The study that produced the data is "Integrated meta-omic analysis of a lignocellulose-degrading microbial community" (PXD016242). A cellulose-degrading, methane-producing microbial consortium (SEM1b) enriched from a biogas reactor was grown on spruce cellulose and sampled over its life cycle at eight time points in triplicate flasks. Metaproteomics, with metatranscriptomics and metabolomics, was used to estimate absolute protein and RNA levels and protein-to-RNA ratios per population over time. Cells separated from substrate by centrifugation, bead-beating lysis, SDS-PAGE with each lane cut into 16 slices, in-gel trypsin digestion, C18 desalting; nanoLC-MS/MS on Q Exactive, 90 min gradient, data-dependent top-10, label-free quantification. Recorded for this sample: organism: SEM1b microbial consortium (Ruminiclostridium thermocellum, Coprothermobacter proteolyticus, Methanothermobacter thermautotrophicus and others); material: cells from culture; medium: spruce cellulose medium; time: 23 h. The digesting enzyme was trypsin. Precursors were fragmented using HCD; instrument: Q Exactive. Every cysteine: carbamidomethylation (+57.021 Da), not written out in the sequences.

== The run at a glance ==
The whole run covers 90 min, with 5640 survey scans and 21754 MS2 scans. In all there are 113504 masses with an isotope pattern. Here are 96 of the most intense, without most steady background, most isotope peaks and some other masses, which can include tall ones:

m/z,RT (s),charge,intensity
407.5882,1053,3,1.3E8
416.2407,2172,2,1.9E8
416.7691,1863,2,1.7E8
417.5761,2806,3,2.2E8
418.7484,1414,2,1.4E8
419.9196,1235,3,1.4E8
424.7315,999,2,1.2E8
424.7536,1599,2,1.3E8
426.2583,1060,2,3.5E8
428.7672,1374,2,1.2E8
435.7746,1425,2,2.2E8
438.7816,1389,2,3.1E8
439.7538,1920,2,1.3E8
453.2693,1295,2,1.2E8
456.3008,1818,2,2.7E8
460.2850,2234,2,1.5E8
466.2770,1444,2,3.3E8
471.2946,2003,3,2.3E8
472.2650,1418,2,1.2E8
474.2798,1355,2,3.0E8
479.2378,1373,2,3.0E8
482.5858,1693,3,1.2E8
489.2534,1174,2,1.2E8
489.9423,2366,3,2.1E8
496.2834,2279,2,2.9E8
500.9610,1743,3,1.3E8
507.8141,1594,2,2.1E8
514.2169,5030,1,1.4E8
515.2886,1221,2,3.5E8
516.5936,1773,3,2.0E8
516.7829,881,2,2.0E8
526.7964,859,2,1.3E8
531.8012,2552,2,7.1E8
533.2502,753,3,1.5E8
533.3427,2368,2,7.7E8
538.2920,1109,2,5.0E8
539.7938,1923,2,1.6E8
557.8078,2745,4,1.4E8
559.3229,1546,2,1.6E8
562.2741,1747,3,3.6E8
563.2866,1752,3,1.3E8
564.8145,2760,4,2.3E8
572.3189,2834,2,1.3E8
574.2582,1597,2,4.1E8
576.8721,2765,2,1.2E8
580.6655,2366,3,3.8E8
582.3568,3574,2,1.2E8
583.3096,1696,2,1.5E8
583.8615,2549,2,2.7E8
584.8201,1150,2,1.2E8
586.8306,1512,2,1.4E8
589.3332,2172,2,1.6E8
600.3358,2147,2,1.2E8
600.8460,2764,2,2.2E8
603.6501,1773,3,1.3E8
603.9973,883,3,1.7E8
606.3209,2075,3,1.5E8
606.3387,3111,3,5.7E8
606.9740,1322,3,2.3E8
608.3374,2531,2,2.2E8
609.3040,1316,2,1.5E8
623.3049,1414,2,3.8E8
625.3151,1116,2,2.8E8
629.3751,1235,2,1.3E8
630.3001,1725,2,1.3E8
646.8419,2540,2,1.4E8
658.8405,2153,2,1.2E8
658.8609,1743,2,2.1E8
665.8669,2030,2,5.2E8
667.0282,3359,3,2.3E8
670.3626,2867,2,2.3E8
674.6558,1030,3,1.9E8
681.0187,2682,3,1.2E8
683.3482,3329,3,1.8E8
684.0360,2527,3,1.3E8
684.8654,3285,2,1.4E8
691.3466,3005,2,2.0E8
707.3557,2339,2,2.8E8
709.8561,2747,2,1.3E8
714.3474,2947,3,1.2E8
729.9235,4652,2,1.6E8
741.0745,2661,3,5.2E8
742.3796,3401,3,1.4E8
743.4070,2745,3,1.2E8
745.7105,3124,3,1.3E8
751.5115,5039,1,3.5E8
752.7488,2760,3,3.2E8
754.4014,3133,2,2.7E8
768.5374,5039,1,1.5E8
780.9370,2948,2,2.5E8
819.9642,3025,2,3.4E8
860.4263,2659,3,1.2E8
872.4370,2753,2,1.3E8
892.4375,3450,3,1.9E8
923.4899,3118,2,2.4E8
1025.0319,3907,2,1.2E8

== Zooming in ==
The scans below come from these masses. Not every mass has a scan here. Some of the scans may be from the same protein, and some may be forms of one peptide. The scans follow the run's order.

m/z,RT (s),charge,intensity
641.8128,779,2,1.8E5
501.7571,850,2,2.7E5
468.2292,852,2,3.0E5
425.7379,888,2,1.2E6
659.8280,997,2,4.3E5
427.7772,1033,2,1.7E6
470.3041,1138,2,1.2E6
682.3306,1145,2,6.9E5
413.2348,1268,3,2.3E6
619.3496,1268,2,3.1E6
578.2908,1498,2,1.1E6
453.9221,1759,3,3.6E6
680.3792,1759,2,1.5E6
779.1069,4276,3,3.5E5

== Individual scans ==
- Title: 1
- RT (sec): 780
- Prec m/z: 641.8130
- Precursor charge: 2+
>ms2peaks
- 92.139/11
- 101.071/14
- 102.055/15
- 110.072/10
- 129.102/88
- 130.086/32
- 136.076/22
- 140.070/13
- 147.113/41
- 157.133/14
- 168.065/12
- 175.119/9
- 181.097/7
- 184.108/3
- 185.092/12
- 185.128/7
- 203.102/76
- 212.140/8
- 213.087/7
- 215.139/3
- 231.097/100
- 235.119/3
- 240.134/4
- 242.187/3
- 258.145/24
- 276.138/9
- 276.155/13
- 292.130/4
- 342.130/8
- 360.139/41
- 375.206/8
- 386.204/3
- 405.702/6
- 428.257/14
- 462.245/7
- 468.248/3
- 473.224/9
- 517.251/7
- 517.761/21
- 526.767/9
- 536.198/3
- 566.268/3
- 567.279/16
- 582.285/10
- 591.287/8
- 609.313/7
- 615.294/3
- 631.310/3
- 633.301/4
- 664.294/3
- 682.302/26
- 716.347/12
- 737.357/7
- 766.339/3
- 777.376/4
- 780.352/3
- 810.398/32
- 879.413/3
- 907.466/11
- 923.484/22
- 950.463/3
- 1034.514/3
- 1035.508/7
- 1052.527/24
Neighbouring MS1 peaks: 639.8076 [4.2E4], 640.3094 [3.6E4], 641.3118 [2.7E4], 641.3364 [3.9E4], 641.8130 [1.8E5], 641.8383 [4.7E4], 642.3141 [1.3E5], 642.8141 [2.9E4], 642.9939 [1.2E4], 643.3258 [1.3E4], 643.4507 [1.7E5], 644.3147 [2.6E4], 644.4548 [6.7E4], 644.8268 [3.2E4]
Match: TEELKDYQEK
Estimated confidence: secure, 99%
Alternative assignments: -
Peak annotations: Q immonium (101.071), E immonium (102.055), y1-18 (129.102), y1-17 (130.086), Y immonium (136.076), y1 (147.113), a2 (203.102), b2-18 (213.087), b2 (231.097), int LK (242.187), y2-18 (258.145), y2 (276.155), int YQ (292.130), b3-18 (342.130), b3 (360.139), y3-18 (386.204), y6^2+ (405.702), y7^2+ (462.245), b4 (473.224), y8-18^2+ (517.761), y8^2+ (526.767), int DYQE (536.198), y4 (567.279), y9-18^2+ (582.285), y9^2+ (591.287), precursor-17^2+ (633.301), y5-18 (664.294), y5 (682.302), b6 (716.347), y6 (810.398), b7 (879.413), y7 (923.484), y8-18 (1034.514), y8-17 (1035.508), y8 (1052.527)

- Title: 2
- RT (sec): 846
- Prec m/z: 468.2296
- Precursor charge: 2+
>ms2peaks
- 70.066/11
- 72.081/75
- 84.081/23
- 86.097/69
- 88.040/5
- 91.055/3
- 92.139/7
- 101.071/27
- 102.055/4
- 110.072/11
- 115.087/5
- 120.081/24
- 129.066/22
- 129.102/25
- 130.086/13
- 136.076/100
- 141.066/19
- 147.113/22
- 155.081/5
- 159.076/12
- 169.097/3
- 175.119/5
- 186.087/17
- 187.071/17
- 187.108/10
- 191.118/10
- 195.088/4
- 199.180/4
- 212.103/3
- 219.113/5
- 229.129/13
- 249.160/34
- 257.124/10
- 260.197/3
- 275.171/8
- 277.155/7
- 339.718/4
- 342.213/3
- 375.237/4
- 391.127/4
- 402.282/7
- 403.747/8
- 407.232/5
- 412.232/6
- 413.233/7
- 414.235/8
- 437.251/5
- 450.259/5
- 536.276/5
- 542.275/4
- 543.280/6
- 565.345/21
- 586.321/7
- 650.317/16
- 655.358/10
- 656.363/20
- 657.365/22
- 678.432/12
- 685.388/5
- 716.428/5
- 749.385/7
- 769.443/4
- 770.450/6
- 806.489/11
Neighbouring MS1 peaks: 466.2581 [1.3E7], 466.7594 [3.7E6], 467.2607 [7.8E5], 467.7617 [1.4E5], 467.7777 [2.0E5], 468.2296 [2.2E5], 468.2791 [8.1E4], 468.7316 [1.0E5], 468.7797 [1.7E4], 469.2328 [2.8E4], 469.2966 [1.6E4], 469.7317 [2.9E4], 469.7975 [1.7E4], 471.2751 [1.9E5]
Match: ADVNEM[+15.9949]LK
Estimated confidence: probable, 95%
Alternative assignments: -
Peak annotations: V immonium (72.081), K-17 immonium (84.081), L/I immonium (86.097), D immonium (88.040), E immonium (102.055), y1-18 (129.102), y1-17 (130.086), y1 (147.113), a2 (159.076), b2 (187.071), y2 (260.197), int NEM[+15.9949] (391.127), y3 (407.232), y4 (536.276), y5-64 (586.321), y5 (650.317), y6-64 (685.388), y6 (749.385)

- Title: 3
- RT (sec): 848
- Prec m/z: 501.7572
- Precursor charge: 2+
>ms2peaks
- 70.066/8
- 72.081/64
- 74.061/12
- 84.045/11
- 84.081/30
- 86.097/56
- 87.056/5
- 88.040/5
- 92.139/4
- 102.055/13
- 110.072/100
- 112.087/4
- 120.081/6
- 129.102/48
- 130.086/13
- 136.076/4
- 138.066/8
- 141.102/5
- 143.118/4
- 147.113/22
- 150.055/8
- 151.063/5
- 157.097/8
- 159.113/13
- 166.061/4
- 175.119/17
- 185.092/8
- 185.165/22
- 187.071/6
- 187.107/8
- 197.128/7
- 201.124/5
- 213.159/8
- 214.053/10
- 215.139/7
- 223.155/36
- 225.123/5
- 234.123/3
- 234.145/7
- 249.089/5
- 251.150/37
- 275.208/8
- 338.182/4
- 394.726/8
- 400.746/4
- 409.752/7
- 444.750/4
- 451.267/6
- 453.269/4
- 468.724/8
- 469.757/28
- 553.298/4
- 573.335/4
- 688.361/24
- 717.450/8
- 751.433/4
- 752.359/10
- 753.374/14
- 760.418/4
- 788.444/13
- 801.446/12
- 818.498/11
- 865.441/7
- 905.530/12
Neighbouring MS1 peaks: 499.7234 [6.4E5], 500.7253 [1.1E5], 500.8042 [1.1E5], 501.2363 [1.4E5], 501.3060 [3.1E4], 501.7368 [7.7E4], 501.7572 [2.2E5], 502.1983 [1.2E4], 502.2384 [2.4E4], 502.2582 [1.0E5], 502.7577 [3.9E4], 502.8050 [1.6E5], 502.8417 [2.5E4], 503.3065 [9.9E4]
Match: HLDM[+15.9949]TLTR
Estimated confidence: probable, 90%
Alternative assignments: -
Peak annotations: T immonium (74.061), L/I immonium (86.097), D immonium (88.040), H immonium (110.072), R-17 immonium (112.087), y1 (175.119), a2 (223.155), b2 (251.150), a3 (338.182), precursor-64^2+ (469.757), y5-64 (573.335), y6-64 (688.361), y6 (752.359), y7-64 (801.446), y7 (865.441)

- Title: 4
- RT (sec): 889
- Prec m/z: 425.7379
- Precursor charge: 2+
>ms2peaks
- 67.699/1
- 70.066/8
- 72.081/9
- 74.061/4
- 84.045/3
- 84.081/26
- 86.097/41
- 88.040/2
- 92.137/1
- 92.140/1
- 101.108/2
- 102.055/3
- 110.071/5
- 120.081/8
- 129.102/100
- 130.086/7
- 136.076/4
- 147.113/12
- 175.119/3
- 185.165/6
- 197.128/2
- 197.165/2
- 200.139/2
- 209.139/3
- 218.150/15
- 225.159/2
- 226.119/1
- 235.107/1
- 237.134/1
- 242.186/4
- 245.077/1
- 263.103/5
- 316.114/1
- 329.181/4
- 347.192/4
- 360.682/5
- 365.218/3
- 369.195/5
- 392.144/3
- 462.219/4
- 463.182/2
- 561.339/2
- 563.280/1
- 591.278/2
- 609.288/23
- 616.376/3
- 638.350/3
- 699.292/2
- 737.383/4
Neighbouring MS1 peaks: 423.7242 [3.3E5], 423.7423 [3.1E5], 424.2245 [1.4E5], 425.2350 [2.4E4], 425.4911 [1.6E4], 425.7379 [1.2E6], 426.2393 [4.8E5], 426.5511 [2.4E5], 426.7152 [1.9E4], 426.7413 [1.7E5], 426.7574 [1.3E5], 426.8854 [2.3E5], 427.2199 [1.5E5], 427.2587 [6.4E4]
Match: LKFDEAK
Estimated confidence: probable, 95%
Alternative assignments: -
Peak annotations: E-18 immonium (84.045), K-17 immonium (84.081), L/I immonium (86.097), D immonium (88.040), K immonium (101.108), E immonium (102.055), F immonium (120.081), y1-18 (129.102), y1-17 (130.086), y1 (147.113), y2-18 (200.139), y2 (218.150), b2-17 (225.159), b2 (242.186), int DEA (316.114), y3-18 (329.181), y3 (347.192), y6-17^2+ (360.682), y6^2+ (369.195), int FDE (392.144), y4 (462.219), int FDEA (463.182), y5-18 (591.278), y5 (609.288), y6 (737.383)

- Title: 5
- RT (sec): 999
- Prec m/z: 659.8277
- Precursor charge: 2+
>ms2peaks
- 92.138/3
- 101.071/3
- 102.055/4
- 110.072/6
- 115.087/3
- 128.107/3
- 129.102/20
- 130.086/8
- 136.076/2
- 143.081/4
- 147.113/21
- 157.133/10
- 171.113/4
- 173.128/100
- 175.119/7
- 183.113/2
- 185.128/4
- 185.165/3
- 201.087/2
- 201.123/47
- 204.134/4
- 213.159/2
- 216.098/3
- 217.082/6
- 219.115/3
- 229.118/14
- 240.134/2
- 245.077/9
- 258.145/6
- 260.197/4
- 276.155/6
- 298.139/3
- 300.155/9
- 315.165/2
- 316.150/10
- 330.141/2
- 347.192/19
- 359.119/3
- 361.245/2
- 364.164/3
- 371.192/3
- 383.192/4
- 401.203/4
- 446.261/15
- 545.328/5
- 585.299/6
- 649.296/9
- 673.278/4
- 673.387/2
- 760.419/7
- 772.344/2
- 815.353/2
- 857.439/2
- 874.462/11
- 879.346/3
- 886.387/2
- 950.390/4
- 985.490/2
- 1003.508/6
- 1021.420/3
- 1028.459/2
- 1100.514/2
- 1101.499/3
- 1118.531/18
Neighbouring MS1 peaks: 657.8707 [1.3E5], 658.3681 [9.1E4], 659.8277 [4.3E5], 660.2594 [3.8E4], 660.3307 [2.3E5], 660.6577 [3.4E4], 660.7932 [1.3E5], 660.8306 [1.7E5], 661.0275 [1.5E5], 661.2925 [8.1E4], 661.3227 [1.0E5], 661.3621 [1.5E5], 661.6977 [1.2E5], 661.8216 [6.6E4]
Match: SLDENSQVVAEK
Estimated confidence: secure, 99%
Alternative assignments: -
Peak annotations: Q immonium (101.071), E immonium (102.055), y1-18 (129.102), y1-17 (130.086), y1 (147.113), int VA (171.113), a2 (173.128), b2-18 (183.113), int AE (201.087), b2 (201.123), int SQ (216.098), int DE-28 (217.082), int LD (229.118), int DE (245.077), y2-18 (258.145), y2 (276.155), b3-18 (298.139), int VAE (300.155), int SQV (315.165), b3 (316.150), int NSQ (330.141), y3 (347.192), int DEN (359.119), y4 (446.261), y5 (545.328), y6 (673.387), y7 (760.419), y8-17 (857.439), y8 (874.462), y9-18 (985.490), y9 (1003.508), y10-18 (1100.514), y10-17 (1101.499), y10 (1118.531)

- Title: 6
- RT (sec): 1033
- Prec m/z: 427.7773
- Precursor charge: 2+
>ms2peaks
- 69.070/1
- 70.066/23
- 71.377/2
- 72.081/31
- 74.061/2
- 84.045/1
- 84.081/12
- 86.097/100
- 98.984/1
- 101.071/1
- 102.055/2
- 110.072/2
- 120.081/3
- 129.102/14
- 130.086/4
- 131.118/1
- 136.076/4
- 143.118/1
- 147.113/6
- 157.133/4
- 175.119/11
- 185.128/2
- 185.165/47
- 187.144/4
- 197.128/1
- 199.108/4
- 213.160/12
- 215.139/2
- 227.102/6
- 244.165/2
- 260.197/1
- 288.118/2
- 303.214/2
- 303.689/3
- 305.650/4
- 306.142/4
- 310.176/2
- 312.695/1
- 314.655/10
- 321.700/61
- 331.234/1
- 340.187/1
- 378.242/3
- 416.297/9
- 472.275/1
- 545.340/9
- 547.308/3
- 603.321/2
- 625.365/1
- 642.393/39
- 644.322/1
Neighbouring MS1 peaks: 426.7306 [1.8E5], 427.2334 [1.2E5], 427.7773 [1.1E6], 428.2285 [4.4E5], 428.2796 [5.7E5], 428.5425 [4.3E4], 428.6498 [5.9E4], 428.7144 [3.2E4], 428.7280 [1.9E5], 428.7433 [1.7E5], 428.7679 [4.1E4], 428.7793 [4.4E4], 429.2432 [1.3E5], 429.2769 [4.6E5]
Match: VLPELKR
Estimated confidence: probable, 95%
Alternative assignments: -
Peak annotations: P immonium (70.066), V immonium (72.081), E-18 immonium (84.045), K-17 immonium (84.081), L/I immonium (86.097), E immonium (102.055), y1 (175.119), a2 (185.165), int PE-28 (199.108), b2 (213.160), int PE (227.102), y2 (303.214), y5-18^2+ (312.695), y5^2+ (321.700), int LPE (340.187), y6^2+ (378.242), y3 (416.297), y4 (545.340), y5-17 (625.365), y5 (642.393)

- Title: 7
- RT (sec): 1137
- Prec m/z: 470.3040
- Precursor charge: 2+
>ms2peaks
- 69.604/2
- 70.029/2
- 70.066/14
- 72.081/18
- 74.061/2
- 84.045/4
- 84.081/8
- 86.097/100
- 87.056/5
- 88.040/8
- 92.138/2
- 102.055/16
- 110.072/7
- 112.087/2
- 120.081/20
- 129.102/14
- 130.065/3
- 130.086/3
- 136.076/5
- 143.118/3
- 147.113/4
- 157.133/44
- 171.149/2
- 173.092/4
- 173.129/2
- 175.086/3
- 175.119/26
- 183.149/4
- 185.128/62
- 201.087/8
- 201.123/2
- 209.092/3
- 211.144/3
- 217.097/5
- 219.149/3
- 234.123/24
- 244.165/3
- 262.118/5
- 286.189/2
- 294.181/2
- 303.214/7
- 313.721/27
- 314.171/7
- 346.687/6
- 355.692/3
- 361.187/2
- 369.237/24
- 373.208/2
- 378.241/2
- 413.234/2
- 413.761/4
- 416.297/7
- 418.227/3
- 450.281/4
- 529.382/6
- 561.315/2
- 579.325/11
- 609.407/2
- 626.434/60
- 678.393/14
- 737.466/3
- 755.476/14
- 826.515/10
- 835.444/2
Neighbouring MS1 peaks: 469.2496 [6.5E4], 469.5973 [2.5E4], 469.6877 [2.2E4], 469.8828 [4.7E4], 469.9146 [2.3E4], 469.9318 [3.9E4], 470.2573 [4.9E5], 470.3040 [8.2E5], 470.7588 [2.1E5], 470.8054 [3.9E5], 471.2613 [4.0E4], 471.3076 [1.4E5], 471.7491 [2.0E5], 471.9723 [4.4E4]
Match: LAEPLLKR
Estimated confidence: secure, 99%
Alternative assignments: -
Peak annotations: P immonium (70.066), E-18 immonium (84.045), K-17 immonium (84.081), L/I immonium (86.097), E immonium (102.055), R-17 immonium (112.087), a2 (157.133), int AE-28 (173.092), y1 (175.119), int PL-28 (183.149), b2 (185.128), int AE (201.087), int PL (211.144), y2-17 (286.189), y2 (303.214), y5^2+ (313.721), b3 (314.171), y6-18^2+ (369.237), y6^2+ (378.241), y7^2+ (413.761), y3 (416.297), y4 (529.382), y5-17 (609.407), y5 (626.434), y6-18 (737.466), y6 (755.476), y7 (826.515)

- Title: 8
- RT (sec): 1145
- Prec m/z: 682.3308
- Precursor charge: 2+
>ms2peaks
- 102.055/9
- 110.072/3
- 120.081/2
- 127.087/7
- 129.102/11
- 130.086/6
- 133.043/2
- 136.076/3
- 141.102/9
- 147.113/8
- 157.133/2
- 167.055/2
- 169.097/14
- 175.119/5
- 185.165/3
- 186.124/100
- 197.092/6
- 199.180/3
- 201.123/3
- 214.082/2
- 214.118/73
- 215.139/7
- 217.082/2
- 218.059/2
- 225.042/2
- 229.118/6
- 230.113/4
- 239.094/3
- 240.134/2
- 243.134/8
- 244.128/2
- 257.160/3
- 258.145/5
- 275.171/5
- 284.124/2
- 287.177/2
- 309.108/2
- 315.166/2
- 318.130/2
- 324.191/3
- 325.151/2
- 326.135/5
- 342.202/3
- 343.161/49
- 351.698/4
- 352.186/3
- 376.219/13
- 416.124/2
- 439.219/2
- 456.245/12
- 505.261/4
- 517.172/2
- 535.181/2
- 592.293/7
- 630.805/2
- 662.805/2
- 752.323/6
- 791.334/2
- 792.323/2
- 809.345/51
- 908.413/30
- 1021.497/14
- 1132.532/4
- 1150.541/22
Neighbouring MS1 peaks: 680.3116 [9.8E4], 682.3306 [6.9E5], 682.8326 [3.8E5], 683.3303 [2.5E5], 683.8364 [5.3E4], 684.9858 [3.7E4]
Match: NVELVGCSETQK
Estimated confidence: secure, 99%
Alternative assignments: -
Peak annotations: E immonium (102.055), y1-18 (129.102), y1-17 (130.086), C(cam) immonium (133.043), y1 (147.113), a2 (186.124), b2-17 (197.092), int VE-28 (201.123), b2 (214.118), int EL-28 (215.139), int SE (217.082), int GC (218.059), int VE (229.118), int TQ (230.113), int EL (243.134), y2-18 (257.160), y2-17 (258.145), y2 (275.171), a3 (315.166), int SET (318.130), int VEL-18 (324.191), b3-18 (325.151), b3-17 (326.135), int VEL (342.202), b3 (343.161), y3 (376.219), b4-17 (439.219), b4 (456.245), y4 (505.261), y5 (592.293), y6 (752.323), y7-18 (791.334), y7-17 (792.323), y7 (809.345), y8 (908.413), y9 (1021.497), y10-18 (1132.532), y10 (1150.541)

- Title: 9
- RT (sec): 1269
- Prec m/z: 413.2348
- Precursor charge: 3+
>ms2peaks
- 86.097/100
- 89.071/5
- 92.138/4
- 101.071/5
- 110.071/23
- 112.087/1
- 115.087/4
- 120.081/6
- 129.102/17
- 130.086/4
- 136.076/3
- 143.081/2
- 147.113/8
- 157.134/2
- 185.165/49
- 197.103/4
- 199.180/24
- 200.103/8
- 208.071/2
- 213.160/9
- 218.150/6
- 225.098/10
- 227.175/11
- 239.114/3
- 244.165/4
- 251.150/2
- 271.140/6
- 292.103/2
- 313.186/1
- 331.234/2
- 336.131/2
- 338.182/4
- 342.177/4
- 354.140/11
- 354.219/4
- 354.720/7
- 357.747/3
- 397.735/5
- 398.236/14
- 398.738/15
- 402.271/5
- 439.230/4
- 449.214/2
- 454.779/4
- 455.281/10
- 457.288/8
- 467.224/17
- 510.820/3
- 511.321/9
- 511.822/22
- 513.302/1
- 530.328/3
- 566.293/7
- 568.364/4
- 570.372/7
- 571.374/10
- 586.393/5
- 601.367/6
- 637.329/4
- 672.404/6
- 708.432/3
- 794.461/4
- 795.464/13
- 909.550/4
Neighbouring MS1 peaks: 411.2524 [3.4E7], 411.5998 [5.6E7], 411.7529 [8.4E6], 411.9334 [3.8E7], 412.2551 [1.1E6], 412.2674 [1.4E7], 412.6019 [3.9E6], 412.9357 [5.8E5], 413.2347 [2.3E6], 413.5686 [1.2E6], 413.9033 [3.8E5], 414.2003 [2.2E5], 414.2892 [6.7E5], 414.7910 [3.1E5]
Match: HTDLVAAQALAK
Estimated confidence: secure, 99%
Alternative assignments: -
Peak annotations: L/I immonium (86.097), Q immonium (101.071), H immonium (110.071), y1-18 (129.102), y1-17 (130.086), y1 (147.113), y2 (218.150), b2 (239.114), int AAQ (271.140), int QAL (313.186), y3 (331.234), b3-18 (336.131), int AAQA (342.177), b3 (354.140), y4 (402.271), a4 (439.230), b4-18 (449.214), b4 (467.224), y5-17 (513.302), y5 (530.328), b5 (566.293), y6 (601.367), b6 (637.329), y7 (672.404)

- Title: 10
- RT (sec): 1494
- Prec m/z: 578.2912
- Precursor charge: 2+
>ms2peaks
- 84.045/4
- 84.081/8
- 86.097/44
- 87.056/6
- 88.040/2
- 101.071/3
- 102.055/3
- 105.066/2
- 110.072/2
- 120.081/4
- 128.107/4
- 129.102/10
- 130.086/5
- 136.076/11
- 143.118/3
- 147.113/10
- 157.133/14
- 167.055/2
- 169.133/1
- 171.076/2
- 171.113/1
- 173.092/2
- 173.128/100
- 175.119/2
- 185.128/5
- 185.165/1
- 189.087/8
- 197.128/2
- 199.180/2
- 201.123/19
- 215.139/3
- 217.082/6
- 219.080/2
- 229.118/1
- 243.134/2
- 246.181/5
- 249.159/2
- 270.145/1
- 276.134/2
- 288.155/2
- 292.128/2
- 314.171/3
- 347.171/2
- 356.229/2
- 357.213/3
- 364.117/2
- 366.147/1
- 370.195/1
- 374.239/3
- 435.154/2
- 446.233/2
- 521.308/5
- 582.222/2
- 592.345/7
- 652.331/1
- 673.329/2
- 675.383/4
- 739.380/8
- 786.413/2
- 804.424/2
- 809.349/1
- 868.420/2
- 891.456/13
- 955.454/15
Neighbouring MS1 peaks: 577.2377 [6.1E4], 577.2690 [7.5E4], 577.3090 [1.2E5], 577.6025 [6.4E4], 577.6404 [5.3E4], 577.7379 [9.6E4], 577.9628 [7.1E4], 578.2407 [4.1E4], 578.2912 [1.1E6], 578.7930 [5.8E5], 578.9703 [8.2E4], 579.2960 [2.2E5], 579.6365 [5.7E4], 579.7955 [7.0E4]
Match: SISEM[+15.9949]AFQVK
Estimated confidence: secure, 99%
Alternative assignments: -
Peak annotations: E-18 immonium (84.045), K-17 immonium (84.081), L/I immonium (86.097), Q immonium (101.071), E immonium (102.055), F immonium (120.081), y1-18 (129.102), y1-17 (130.086), y1 (147.113), a2 (173.128), int SE-28 (189.087), b2 (201.123), int SE (217.082), int M[+15.9949]A (219.080), y2 (246.181), b3-18 (270.145), int FQ (276.134), b3 (288.155), int AFQ (347.171), y3-18 (356.229), y3-17 (357.213), int SEM[+15.9949] (364.117), int M[+15.9949]AF (366.147), y6^2+ (370.195), y3 (374.239), int SEM[+15.9949]A (435.154), y4 (521.308), y5 (592.345), y6-64 (675.383), y6 (739.380), y7-64 (804.424), y7 (868.420), y8-64 (891.456), y8 (955.454)

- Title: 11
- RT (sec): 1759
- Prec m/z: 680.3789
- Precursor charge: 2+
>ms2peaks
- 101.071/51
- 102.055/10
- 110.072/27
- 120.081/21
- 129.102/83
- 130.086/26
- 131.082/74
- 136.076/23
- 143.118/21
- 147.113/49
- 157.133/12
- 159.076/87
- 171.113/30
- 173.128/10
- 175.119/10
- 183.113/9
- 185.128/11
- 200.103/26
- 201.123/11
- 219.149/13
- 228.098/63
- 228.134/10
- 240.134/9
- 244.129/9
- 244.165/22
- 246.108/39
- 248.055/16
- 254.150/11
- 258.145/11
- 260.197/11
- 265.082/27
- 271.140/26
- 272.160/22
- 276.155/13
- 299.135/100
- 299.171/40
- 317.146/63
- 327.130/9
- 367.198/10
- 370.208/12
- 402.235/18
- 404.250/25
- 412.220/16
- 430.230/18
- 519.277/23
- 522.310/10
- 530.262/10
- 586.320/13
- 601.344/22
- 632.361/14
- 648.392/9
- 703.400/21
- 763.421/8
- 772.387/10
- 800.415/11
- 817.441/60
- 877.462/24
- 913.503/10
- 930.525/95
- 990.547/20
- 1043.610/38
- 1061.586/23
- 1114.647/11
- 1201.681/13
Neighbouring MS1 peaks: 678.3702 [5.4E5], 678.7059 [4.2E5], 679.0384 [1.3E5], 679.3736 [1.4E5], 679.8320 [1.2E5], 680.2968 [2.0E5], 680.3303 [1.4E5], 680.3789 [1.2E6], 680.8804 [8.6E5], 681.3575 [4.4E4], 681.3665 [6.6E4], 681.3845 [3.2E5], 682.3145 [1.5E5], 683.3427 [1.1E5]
Match: VAQALNDTSSILK
Estimated confidence: secure, 99%
Alternative assignments: -
Peak annotations: Q immonium (101.071), y1-18 (129.102), y1-17 (130.086), a2 (143.118), y1 (147.113), b2 (171.113), y2 (260.197), b3 (299.171), b4 (370.208), y8-18^2+ (430.230), y11-18^2+ (586.320), y6 (648.392), y7 (763.421), y8 (877.462), y9 (990.547), y10 (1061.586)

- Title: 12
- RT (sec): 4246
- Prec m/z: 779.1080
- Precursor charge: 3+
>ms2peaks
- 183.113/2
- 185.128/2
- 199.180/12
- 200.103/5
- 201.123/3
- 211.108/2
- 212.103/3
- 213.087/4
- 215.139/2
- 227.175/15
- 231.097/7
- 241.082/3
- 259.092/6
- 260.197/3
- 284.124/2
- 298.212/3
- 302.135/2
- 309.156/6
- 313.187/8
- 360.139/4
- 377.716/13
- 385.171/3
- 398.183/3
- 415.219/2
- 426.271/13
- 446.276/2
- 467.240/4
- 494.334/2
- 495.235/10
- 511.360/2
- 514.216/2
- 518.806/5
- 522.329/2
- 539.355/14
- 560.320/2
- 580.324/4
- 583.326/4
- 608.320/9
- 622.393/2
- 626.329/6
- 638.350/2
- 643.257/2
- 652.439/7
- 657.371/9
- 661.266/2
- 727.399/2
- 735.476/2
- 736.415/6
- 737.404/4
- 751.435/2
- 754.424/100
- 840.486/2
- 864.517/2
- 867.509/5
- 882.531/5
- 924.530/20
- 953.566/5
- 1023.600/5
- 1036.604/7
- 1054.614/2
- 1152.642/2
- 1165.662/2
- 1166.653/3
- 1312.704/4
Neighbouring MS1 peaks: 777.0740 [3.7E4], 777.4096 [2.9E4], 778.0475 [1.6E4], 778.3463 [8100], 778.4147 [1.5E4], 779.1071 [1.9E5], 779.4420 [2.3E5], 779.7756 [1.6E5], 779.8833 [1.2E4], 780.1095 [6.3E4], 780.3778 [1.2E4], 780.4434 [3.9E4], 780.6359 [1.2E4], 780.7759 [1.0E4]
Match: ILAQIITEATEEVGIPPNWIK
Estimated confidence: secure, 99%
Alternative assignments: -
Peak annotations: int LA (185.128), a2 (199.180), int AQ (200.103), int PN (212.103), int TE-18 (213.087), int IT (215.139), b2 (227.175), int TE (231.097), int EE-18 (241.082), int EE (259.092), y2 (260.197), int TEA-18 (284.124), b3 (298.212), int TEA (302.135), int PPN (309.156), int LAQ (313.187), int TEE (360.139), y6^2+ (377.716), int PNW (398.183), int ITEA (415.219), b4 (426.271), y3 (446.276), int PPNW (495.235), a5 (511.360), b5-17 (522.329), b5 (539.355), y4 (560.320), int PPNWI (608.320), b6 (652.439), y5 (657.371), b7-18 (735.476), y6-17 (737.404), y6 (754.424), b8-18 (864.517), y7 (867.509), b8 (882.531), y8 (924.530), b9 (953.566), y9 (1023.600), b10-18 (1036.604), b10 (1054.614), y10 (1152.642), b12 (1312.704)

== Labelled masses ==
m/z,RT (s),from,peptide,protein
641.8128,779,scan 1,TEELKDYQEK,MotA/TolQ/ExbB proton channel domain-containing protein (A3DC79)
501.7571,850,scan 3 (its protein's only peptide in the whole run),HLDM[+15.9949]TLTR,dnaK (rests on one peptide)
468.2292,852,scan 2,ADVNEM[+15.9949]LK,proA
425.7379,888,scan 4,LKFDEAK,proA
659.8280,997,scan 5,SLDENSQVVAEK,MotA/TolQ/ExbB proton channel domain-containing protein (A3DC79)
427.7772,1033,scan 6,VLPELKR,proA
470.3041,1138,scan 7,LAEPLLKR,proA
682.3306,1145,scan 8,NVELVGCSETQK,proA
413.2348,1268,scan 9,HTDLVAAQALAK,"5,10-methenyltetrahydromethanopterin hydrogenase (A0A7J4MUD6)"
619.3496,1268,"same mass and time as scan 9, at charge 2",HTDLVAAQALAK,"5,10-methenyltetrahydromethanopterin hydrogenase (A0A7J4MUD6)"
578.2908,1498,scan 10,SISEM[+15.9949]AFQVK,proA
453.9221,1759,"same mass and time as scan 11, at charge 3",VAQALNDTSSILK,MotA/TolQ/ExbB proton channel domain-containing protein (A3DC79)
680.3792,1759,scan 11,VAQALNDTSSILK,MotA/TolQ/ExbB proton channel domain-containing protein (A3DC79)
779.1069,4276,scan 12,ILAQIITEATEEVGIPPNWIK,proA

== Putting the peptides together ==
- Scans 1, 5 and 11: 3 peptides of MotA/TolQ/ExbB proton channel domain-containing protein (Cthe_0320, A3DC79, Acetivibrio thermocellus). These scans cover residues 300-312, 379-388 and 414-425 of its 488 residues.
- Scans 2, 4, 6, 7, 8, 10 and 12: 7 peptides of Gamma-glutamyl phosphate reductase (proA, A3DC22, Acetivibrio thermocellus). These scans cover residues 2-11, 59-73, 155-175, 181-188, 268-274 and 280-291 of its 431 residues.